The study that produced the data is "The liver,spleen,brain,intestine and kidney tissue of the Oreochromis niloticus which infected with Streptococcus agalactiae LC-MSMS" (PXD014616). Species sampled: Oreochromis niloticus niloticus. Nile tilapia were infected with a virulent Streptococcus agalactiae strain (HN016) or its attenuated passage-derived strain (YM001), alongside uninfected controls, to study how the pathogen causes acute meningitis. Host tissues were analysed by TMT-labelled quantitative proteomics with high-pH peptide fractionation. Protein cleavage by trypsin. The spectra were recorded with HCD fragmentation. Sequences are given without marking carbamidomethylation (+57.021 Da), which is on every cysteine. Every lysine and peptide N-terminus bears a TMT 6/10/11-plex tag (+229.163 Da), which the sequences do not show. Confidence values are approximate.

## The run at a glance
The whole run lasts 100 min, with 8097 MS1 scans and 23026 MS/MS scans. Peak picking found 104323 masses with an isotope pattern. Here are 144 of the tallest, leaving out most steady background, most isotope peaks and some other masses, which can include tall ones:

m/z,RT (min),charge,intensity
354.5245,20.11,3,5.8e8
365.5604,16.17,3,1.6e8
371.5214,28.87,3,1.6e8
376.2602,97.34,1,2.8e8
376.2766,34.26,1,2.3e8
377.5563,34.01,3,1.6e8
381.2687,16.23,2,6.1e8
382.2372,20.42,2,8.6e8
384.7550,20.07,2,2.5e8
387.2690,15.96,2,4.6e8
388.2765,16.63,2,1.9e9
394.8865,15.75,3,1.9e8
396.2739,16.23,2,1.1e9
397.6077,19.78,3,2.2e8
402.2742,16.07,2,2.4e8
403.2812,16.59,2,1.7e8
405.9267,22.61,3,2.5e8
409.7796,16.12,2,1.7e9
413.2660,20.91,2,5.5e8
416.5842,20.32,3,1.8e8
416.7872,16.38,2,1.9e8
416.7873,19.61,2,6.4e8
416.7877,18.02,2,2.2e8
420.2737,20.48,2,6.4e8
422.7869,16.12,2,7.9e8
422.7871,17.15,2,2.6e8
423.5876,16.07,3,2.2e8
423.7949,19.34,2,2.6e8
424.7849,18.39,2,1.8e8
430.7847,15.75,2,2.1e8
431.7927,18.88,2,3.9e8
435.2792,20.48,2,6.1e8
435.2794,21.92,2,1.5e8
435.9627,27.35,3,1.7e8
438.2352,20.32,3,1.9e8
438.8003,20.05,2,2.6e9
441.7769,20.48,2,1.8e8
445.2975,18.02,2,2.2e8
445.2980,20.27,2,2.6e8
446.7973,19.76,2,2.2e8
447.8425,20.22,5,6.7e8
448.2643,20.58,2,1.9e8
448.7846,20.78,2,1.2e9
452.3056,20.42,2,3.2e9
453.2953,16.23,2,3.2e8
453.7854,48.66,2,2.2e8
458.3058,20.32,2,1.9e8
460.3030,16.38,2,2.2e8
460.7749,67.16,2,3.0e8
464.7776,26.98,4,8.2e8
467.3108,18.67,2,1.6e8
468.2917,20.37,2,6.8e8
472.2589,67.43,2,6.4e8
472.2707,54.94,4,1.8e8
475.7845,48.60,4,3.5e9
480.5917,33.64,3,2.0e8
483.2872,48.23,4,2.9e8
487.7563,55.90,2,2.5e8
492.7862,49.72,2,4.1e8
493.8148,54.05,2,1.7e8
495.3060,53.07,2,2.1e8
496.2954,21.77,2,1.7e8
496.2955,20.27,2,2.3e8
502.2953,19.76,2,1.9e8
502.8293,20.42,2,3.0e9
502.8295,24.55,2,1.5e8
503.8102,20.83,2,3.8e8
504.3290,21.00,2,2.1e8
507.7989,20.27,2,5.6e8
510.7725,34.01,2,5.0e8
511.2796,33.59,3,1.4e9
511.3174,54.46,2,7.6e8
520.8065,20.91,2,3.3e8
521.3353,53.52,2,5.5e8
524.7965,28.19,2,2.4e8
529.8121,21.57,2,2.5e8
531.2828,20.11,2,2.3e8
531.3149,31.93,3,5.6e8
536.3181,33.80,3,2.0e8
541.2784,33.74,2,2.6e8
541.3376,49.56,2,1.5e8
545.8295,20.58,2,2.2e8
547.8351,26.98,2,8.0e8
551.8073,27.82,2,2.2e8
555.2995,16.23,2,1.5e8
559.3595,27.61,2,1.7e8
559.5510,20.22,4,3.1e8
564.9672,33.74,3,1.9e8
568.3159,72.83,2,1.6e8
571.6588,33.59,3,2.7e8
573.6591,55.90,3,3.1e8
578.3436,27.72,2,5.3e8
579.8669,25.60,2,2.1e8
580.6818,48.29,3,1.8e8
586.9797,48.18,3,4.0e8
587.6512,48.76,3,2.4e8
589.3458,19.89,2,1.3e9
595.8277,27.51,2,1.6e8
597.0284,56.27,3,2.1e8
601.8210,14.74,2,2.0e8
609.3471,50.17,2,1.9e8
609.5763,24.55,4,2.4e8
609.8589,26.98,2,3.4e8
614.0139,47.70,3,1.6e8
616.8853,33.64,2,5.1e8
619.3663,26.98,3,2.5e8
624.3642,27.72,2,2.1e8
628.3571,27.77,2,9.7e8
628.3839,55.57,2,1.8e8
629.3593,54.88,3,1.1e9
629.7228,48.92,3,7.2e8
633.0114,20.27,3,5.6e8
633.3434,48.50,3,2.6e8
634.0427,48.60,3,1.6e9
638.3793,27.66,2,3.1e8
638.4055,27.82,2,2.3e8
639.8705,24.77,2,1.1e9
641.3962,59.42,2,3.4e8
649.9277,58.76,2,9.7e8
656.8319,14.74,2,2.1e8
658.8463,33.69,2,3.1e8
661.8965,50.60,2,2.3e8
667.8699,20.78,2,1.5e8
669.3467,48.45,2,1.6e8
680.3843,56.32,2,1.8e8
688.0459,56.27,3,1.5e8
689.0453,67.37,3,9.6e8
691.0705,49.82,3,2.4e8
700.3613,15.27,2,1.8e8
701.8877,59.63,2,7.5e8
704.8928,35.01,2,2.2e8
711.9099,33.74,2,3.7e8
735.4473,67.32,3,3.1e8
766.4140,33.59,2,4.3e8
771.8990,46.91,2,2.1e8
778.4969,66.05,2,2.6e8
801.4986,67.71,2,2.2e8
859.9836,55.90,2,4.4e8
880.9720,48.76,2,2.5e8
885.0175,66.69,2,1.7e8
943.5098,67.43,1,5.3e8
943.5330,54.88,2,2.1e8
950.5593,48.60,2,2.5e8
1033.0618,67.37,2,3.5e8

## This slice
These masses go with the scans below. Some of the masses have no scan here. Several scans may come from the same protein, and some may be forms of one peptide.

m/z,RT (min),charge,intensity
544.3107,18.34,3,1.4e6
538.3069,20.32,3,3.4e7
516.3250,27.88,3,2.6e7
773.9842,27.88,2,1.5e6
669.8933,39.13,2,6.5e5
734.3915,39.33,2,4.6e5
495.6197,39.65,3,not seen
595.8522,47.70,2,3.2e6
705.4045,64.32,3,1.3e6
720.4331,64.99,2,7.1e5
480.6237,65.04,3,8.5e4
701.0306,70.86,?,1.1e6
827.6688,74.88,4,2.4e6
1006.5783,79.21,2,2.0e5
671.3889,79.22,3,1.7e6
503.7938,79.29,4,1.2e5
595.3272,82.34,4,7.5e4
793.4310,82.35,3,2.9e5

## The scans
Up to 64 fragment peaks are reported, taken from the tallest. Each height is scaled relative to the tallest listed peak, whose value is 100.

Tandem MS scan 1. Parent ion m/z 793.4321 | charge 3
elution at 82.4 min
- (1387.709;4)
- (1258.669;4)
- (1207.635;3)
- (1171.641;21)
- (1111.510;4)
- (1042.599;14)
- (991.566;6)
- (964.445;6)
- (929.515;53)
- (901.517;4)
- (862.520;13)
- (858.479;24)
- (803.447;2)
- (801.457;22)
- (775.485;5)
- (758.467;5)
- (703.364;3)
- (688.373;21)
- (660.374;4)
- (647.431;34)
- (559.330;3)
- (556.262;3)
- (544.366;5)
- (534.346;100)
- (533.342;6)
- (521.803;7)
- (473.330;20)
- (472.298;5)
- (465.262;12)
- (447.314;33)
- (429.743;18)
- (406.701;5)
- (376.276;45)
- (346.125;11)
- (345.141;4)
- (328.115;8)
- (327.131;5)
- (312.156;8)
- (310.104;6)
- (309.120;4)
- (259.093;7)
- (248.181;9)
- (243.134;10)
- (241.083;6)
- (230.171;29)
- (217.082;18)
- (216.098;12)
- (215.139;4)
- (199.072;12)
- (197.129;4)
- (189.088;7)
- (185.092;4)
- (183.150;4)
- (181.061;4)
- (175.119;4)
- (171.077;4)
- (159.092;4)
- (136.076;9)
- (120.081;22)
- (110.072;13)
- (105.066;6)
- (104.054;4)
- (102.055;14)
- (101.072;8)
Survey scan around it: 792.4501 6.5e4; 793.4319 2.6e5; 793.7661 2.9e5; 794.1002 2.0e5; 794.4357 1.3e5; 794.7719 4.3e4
Matched peaks: y1 +K 376.28, y2 +A 447.31, y3 +S 534.35, y4 +I 647.43, y5 +Q 775.49, y6 +S 862.52, y7 +E 991.57, y9 +SE 1207.64, b2 +LE 472.30, b3 +S 559.33, b4 +E 688.37, b5 +I 801.46, b6 +G 858.48, b7 +A 929.52, b8 +L 1042.60, b9 +E 1171.64, b10 +S 1258.67, b11 +E 1387.71, y5-NH3 758.47, a4 660.37, a7 901.52, internal ES-CO 189.09, internal ES-H2O 199.07, internal EI-CO 215.14, internal SQ 216.10, internal ES 217.08, internal EE-H2O 241.08, internal EI 243.13, internal EE 259.09, internal ESQ-H2O 327.13, internal ESE-H2O 328.12, internal ESQ 345.14, internal ESE 346.13, Imm-Q 101.07, Imm-E 102.06, whole tag 230.17
Candidate: LESEIGALESEESQISAK (very strong)

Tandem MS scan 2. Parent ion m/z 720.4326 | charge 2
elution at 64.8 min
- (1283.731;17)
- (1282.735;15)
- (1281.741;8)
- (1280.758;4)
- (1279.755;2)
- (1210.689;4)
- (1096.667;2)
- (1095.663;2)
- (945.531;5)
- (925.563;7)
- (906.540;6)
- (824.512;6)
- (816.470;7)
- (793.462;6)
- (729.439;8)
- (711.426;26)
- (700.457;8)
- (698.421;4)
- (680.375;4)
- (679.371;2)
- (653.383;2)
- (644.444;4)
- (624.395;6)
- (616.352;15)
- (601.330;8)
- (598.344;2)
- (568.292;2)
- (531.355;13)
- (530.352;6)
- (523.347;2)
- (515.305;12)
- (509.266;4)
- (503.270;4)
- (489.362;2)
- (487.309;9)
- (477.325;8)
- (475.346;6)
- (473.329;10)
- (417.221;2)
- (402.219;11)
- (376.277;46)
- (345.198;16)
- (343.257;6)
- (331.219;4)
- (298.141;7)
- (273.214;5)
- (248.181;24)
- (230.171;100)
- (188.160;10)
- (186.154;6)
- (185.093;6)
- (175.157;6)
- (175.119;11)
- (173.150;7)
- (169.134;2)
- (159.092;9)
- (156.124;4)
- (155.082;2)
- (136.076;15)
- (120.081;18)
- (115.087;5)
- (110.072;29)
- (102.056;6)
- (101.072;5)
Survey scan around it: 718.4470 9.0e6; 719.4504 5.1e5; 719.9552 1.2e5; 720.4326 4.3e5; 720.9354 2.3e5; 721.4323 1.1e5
Matched peaks: y1 +K 376.28, y2 +T 477.33, y3 +F 624.40, y4 +S 711.43, y5 +I 824.51, y6 +T 925.56, y8 +GL 1095.66, b1 +D 345.20, b2 +G 402.22, b3 +L 515.31, b4 +T 616.35, b5 +I 729.44, b6 +S 816.47, b4-H2O 598.34, b7-H2O 945.53, a3 487.31, Imm-F 120.08, whole tag 230.17, y8 isotope 1096.67
Candidate: DGLTISFTK (very strong)

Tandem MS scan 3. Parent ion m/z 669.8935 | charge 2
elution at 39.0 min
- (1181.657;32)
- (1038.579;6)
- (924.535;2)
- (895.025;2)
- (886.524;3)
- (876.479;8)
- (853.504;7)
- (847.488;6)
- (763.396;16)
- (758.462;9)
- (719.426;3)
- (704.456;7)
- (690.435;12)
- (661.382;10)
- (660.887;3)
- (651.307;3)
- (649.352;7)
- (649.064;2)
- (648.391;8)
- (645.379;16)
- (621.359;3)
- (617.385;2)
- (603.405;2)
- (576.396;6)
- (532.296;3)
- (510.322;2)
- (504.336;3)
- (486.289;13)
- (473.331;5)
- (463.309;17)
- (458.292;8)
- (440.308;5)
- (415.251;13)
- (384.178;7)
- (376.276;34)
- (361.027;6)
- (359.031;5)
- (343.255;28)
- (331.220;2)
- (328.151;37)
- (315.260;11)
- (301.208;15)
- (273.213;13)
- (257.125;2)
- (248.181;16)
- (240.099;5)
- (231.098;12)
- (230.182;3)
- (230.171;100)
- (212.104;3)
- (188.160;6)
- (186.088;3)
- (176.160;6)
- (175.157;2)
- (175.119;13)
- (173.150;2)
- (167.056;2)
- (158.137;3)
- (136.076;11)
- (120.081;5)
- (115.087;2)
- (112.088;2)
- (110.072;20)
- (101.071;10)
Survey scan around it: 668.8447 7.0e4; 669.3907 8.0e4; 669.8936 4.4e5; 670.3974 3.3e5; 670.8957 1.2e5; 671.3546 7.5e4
Matched peaks: y1 +K 376.28, y2 +S 463.31, y3 +I 576.40, y4 +N 690.44, y5 +Y 853.50, y6 +A 924.54, y7 +N 1038.58, b1 +A 301.21, b2 +N 415.25, b3 +A 486.29, b4 +Y 649.35, b5 +N 763.40, b6 +I 876.48, a1 273.21, a3 458.29, a4 621.36, prec-H2O++ 660.89, prec-NH3++ 661.38, Imm-Y 136.08, whole tag 230.17
Candidate: ANAYNISK (very strong)

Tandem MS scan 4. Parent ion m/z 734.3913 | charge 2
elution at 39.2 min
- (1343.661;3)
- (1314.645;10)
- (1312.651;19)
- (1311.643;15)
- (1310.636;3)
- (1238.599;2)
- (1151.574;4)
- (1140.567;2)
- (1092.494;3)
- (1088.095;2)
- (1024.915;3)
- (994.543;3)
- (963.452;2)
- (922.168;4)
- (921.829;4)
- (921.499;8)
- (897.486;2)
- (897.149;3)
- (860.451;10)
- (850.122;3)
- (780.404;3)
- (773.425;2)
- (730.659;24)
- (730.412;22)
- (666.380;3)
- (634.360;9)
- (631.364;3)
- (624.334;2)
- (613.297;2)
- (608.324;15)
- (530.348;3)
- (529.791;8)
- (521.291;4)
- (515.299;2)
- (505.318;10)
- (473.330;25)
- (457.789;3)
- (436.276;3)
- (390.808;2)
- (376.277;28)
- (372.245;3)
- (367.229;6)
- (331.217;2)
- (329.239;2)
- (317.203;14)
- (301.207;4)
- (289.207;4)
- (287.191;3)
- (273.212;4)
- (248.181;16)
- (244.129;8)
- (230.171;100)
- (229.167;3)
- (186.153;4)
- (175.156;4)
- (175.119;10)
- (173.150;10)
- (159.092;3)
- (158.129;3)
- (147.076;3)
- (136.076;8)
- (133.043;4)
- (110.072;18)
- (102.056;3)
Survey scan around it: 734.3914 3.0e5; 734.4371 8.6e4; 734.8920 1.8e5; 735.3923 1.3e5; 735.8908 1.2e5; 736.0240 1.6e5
Matched peaks: y1 +K 376.28, y2 +E 505.32, y3 +E 634.36, y5 +PE 860.45, y8 +FGS 1151.57, b1 +S 317.20, b3 +FG 521.29, b4 +S 608.32, b7 +PEE 963.45, b8 +E 1092.49, a1 289.21, a2 436.28, Imm-E 102.06, whole tag 230.17
Candidate: SFGSPEEEK (moderate)

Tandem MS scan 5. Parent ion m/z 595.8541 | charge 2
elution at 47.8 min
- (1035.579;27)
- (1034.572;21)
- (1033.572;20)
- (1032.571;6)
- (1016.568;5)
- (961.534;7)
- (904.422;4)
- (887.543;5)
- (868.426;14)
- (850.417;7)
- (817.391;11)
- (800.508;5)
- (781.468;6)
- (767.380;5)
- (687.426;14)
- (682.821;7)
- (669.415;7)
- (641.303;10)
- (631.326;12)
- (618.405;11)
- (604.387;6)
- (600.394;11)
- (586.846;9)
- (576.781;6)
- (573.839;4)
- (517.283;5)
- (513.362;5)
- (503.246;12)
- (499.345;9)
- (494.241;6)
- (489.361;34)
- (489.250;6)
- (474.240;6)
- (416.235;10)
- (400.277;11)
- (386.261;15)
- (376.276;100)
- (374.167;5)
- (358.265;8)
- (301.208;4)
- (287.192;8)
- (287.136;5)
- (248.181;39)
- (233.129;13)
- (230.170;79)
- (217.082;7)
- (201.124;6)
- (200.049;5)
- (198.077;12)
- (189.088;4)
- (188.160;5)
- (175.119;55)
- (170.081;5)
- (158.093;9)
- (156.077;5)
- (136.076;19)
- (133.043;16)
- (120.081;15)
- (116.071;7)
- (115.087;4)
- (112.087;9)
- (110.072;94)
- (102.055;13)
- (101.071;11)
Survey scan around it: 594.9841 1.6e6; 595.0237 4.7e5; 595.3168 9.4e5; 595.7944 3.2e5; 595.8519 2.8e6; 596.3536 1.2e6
Matched peaks: y1 +R 175.12, b1 +G 287.19, b2 +V 386.26, b3 +L 499.35, b4 +T 600.39, b5 +S 687.43, b6 +L 800.51, b7 +S 887.54, y1-NH3 158.09, y2-NH3 287.14, y3-NH3 374.17, b5-H2O 669.42, a2 358.27, prec-H2O++ 586.85, Imm-E 102.06, Imm-R-NH3 112.09, whole tag 230.17
Candidate: GVLTSLSER (very strong)
Probably mixed in: ADTNADSPYELK/3 at m/z 594.65, with y1 376.28, b2 416.24, y2 489.36, b3 517.28, y3 618.41, b4 631.33, y4 781.47, b6 817.39, b7 904.42

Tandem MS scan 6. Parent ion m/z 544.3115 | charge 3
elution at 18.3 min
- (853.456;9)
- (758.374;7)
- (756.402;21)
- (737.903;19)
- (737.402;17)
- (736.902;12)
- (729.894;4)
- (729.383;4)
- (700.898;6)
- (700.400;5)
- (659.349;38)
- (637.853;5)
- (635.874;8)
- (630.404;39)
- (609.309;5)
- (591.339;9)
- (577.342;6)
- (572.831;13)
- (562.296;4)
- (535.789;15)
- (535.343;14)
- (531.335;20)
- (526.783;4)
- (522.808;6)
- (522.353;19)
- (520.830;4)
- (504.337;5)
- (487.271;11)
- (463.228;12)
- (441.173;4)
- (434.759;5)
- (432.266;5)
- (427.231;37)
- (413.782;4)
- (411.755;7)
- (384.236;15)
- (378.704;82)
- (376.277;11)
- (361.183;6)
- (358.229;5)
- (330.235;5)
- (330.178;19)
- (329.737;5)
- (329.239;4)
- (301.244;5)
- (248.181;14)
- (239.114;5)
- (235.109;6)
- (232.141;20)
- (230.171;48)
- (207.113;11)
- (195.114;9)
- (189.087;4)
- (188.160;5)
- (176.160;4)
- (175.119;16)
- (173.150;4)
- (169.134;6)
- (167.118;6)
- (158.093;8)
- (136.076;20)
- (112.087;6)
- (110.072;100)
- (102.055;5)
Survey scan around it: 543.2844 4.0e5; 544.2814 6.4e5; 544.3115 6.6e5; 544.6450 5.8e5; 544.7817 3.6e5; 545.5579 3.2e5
Matched peaks: y1 +R 175.12, y2 +G 232.14, y3 +E 361.18, y8++ 572.83, b1 +Q 358.23, b2 +E 487.27, b5++ +PVK 520.83, b7++ +TE 635.87, b8++ +E 700.40, y1-NH3 158.09, a1 330.24, Imm-E 102.06, Imm-R-NH3 112.09, whole tag 230.17, b8++ isotope 700.90
Candidate: QEPVKTEEGR (strong)

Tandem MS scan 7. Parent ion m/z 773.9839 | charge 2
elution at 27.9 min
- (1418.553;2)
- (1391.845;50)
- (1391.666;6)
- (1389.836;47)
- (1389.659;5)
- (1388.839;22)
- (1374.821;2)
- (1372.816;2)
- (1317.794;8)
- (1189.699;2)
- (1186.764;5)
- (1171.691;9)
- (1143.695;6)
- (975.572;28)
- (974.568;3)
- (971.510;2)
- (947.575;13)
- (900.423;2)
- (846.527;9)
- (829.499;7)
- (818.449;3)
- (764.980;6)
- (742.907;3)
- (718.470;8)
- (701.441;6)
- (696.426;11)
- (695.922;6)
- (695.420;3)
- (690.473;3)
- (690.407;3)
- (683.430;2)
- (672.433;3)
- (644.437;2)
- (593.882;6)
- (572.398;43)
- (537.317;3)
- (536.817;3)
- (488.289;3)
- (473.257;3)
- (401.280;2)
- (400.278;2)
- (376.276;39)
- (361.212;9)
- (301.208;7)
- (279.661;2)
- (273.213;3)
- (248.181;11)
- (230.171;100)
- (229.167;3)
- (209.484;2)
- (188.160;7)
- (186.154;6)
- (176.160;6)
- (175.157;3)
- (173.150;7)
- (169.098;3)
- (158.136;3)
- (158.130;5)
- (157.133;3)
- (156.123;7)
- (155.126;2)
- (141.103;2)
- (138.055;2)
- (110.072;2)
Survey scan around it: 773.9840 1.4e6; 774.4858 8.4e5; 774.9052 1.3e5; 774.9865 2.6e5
Matched peaks: y1 +K 376.28, y3 +PV 572.40, y4 +E 701.44, y5 +Q 829.50, y6 +K 1186.76, y6++ 593.88, b1 +M 361.21, b2 +K 718.47, b3 +Q 846.53, b4 +E 975.57, b4++ 488.29, b5++ +P 536.82, b6 +V 1171.69, y4-H2O 683.43, a2 690.47, a4 947.58, a6 1143.70, prec-H2O++ 764.98, whole tag 230.17, b5++ isotope 537.32
Candidate: MKQEPVK (very strong)

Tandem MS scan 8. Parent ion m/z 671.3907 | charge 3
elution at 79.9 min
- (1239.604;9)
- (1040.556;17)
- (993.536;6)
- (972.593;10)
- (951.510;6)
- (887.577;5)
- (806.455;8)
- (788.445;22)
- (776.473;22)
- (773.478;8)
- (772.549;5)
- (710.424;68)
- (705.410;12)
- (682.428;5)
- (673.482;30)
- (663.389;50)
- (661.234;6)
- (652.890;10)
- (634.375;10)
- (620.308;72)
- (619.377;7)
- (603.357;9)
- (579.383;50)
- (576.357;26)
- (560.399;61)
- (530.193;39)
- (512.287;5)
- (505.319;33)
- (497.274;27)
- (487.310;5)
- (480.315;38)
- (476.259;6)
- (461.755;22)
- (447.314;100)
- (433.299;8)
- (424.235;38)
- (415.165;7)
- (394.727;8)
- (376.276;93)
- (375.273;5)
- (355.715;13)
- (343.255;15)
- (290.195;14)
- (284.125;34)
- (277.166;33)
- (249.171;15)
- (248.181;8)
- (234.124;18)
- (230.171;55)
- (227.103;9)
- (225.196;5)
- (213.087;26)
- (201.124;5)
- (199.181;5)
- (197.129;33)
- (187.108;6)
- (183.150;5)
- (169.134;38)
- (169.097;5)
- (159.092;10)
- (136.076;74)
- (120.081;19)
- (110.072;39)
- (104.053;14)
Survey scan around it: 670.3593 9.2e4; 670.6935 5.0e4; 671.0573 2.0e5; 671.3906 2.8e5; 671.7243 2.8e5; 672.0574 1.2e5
Matched peaks: y1 +K 376.28, y2 +A 447.31, y3 +L 560.40, y4 +L 673.48, y5 +V 772.55, y6 +D 887.58, b1 +I 343.26, b2 +H 480.32, b3 +V 579.38, b3++ 290.20, b4 +M 710.42, b4++ 355.72, b6++ +PD 461.76, b7 +A 993.54, b7++ 497.27, b9 +MD 1239.60, b9++ 620.31, a4 682.43, internal PD 213.09, internal PDA 284.13, internal MPDA 415.17, internal PDAMD 530.19, Imm-M 104.05, Imm-H 110.07, whole tag 230.17
Candidate: IHVMPDAMDVLLAK picked at isotope +1 (very strong)

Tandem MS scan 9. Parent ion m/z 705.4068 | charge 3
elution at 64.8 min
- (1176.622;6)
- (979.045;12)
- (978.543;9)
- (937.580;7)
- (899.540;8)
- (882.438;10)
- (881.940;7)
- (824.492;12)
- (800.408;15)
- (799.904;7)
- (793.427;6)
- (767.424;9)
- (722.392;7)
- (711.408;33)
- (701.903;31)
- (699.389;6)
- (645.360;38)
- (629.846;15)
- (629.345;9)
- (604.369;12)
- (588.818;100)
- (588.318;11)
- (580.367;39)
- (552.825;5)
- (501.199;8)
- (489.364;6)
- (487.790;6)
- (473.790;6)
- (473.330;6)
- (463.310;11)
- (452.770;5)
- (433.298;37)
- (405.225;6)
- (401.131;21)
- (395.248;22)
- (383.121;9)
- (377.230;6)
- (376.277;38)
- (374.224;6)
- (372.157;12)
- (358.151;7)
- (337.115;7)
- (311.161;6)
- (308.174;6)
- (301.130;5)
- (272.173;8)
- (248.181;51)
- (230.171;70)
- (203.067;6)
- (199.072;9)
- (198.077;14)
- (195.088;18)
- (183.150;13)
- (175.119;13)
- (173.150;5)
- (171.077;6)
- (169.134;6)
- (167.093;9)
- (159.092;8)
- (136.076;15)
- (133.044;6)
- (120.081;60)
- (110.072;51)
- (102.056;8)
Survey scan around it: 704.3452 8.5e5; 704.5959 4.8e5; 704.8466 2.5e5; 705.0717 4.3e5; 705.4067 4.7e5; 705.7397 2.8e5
Matched peaks: y1 +K 376.28, y2 +G 433.30, y3 +F 580.37, y4 +M 711.41, y5 +L 824.49, y6 +L 937.58, b3++ +SKD 395.25, b5++ +NA 487.79, b7 +SD 1176.62, b7++ 588.82, b8++ +L 645.36, b9++ +L 701.90, b10++ +M 767.42, prec-NH3+++ 699.39, internal SD 203.07, Imm-F 120.08, whole tag 230.17
Candidate: SKDNASDLLMFGK picked at isotope +1 (very strong)

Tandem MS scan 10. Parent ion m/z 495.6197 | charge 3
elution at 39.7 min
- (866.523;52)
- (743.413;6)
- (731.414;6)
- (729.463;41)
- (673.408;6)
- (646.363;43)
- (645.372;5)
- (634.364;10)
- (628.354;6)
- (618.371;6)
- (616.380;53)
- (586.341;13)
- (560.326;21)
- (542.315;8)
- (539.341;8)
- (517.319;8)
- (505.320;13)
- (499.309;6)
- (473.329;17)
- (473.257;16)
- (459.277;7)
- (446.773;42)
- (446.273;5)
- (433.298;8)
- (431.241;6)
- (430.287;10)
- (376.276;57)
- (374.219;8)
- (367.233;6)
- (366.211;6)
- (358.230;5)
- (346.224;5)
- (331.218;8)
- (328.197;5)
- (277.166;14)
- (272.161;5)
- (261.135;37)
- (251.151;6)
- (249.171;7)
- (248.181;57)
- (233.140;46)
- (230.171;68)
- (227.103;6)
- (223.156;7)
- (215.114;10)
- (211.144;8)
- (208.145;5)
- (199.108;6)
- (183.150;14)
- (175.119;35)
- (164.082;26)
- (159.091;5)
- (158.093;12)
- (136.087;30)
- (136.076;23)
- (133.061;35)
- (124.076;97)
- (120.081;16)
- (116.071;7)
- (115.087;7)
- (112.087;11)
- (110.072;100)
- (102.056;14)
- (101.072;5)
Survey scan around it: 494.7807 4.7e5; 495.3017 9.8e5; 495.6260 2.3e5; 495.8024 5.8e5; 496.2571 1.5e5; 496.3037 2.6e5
Matched peaks: y1 +K 376.28, y2 +E 505.32, y3 +E 634.36, y4 +P 731.41, y4++ 366.21, b1 +Q 358.23, b2 +D 473.26, b3 +L 586.34, Imm-Q 101.07, Imm-E 102.06, whole tag 230.17
Candidate: QDLPAPEEK (strong)

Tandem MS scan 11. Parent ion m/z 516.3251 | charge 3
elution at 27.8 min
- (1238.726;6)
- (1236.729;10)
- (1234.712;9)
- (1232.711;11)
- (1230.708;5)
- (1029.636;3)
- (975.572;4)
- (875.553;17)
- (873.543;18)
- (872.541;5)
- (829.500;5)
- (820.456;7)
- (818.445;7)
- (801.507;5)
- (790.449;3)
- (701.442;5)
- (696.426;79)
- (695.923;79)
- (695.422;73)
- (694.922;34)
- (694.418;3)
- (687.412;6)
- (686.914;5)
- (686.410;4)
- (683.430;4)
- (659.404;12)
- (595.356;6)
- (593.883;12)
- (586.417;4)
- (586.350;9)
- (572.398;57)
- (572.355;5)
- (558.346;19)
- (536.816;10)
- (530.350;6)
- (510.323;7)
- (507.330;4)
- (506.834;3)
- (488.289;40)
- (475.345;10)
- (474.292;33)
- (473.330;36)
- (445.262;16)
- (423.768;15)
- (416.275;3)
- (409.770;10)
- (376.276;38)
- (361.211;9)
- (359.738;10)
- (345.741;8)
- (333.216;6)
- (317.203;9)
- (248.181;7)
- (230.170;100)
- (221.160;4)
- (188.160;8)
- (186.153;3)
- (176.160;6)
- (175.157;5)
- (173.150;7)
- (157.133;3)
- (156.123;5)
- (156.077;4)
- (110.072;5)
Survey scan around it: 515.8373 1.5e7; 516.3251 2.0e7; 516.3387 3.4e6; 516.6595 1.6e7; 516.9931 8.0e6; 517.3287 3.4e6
Same neutral mass as scan 7, at another charge and at about the same time. Shared peaks include that scan's b4, b4++, b5++, y1, y3, y4, y5 and y6++.
Matched peaks: y1 +K 376.28, y2 +V 475.35, y3 +P 572.40, y4 +E 701.44, y5 +Q 829.50, y6++ +K 593.88, b1 +M 361.21, b2++ +K 359.74, b3++ +Q 423.77, b4 +E 975.57, b4++ 488.29, b5++ +P 536.82, b6++ +V 586.35, y4-H2O 683.43, a1 333.22, prec-H2O+++ 510.32, whole tag 230.17
Candidate: MKQEPVK (very strong)

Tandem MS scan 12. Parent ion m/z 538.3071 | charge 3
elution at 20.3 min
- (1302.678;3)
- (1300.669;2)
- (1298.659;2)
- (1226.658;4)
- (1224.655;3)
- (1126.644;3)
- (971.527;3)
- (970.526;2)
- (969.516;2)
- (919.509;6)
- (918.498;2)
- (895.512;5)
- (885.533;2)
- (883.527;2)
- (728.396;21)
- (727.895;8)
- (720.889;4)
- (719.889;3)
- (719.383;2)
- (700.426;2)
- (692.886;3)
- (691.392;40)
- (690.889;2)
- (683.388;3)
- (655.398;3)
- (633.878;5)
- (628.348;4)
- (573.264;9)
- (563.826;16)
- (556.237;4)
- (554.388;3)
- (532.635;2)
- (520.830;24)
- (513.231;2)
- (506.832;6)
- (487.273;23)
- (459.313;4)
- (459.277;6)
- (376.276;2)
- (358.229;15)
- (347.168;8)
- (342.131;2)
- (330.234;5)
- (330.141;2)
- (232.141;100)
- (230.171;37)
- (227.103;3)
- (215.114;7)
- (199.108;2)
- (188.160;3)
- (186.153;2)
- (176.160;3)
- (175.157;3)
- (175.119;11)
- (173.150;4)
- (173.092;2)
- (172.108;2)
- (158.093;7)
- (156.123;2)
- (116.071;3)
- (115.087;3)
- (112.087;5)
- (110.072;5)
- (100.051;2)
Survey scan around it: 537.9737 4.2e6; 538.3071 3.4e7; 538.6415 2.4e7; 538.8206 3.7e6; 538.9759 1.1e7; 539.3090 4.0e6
Matched peaks: y1 +R 175.12, y2 +G 232.14, y3 +D 347.17, y5 +PE 573.26, y8 +PVK 1126.64, y8++ 563.83, y9++ +E 628.35, b1 +Q 358.23, b2 +E 487.27, b4 +PV 683.39, b5++ +K 520.83, b7++ +PE 633.88, b8++ +D 691.39, y1-NH3 158.09, y2-NH3 215.11, y3-NH3 330.14, y5-NH3 556.24, a1 330.23, a2 459.28, a4 655.40, prec-NH3+++ 532.64, internal EP-CO 199.11, internal EP 227.10, internal PED 342.13, internal PVK 554.39, internal PVKPED 895.51, Imm-R-NH3 112.09, whole tag 230.17
Candidate: QEPVKPEDGR (very strong)

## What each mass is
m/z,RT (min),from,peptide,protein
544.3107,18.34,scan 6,QEPVKTEEGR,a variant or close relative of Rho-related GTP-binding protein RhoA-D (I3K2W1)
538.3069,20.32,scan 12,QEPVKPEDGR,a variant or close relative of Rho-related GTP-binding protein RhoA-D (I3K2W1)
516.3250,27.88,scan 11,MKQEPVK,Rho-related GTP-binding protein RhoA-D (I3K2W1)
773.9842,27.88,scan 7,MKQEPVK,Rho-related GTP-binding protein RhoA-D (I3K2W1)
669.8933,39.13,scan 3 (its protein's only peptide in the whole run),ANAYNISK,NEB (rests on one peptide)
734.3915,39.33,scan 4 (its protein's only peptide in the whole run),SFGSPEEEK (uncertain),"BRD7, if the peptide is right (rests on one peptide)"
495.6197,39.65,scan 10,QDLPAPEEK,HSPA4
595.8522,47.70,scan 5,GVLTSLSER,SNX8
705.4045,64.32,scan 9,SKDNASDLLMFGK picked at isotope +1,SNX8
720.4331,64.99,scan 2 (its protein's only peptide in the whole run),DGLTISFTK,USP9Y (rests on one peptide)
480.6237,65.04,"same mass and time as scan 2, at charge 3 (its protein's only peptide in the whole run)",DGLTISFTK,USP9Y (rests on one peptide)
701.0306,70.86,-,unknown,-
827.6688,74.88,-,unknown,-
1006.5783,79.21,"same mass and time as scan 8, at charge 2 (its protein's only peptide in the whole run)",IHVMPDAMDVLLAK picked at isotope +1,NEB (rests on one peptide)
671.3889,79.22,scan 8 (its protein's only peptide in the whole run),IHVMPDAMDVLLAK picked at isotope +1,NEB (rests on one peptide)
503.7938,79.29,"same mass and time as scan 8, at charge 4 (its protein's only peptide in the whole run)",IHVMPDAMDVLLAK picked at isotope +1,NEB (rests on one peptide)
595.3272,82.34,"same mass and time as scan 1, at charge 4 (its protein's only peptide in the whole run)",LESEIGALESEESQISAK,Palm2 and akap2 fusion (A0A669ENS0) (rests on one peptide)
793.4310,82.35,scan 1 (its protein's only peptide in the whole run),LESEIGALESEESQISAK,Palm2 and akap2 fusion (A0A669ENS0) (rests on one peptide)

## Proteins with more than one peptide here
- Scans 3 and 8: 2 peptides of Nebulin (NEB, I3KK23). These scans cover residues 2156-2169 and 3138-3145 of its 6141 residues.
- Scans 5 and 9: 2 peptides of Sorting nexin 8a (SNX8, A0A669CUF6). These scans cover residues 197-205 and 309-321 of its 564 residues.
- Scans 6, 7, 11 and 12: 3 peptides of Rho-related GTP-binding protein RhoA-D (LOC100693083, I3K2W1) or of its close relatives.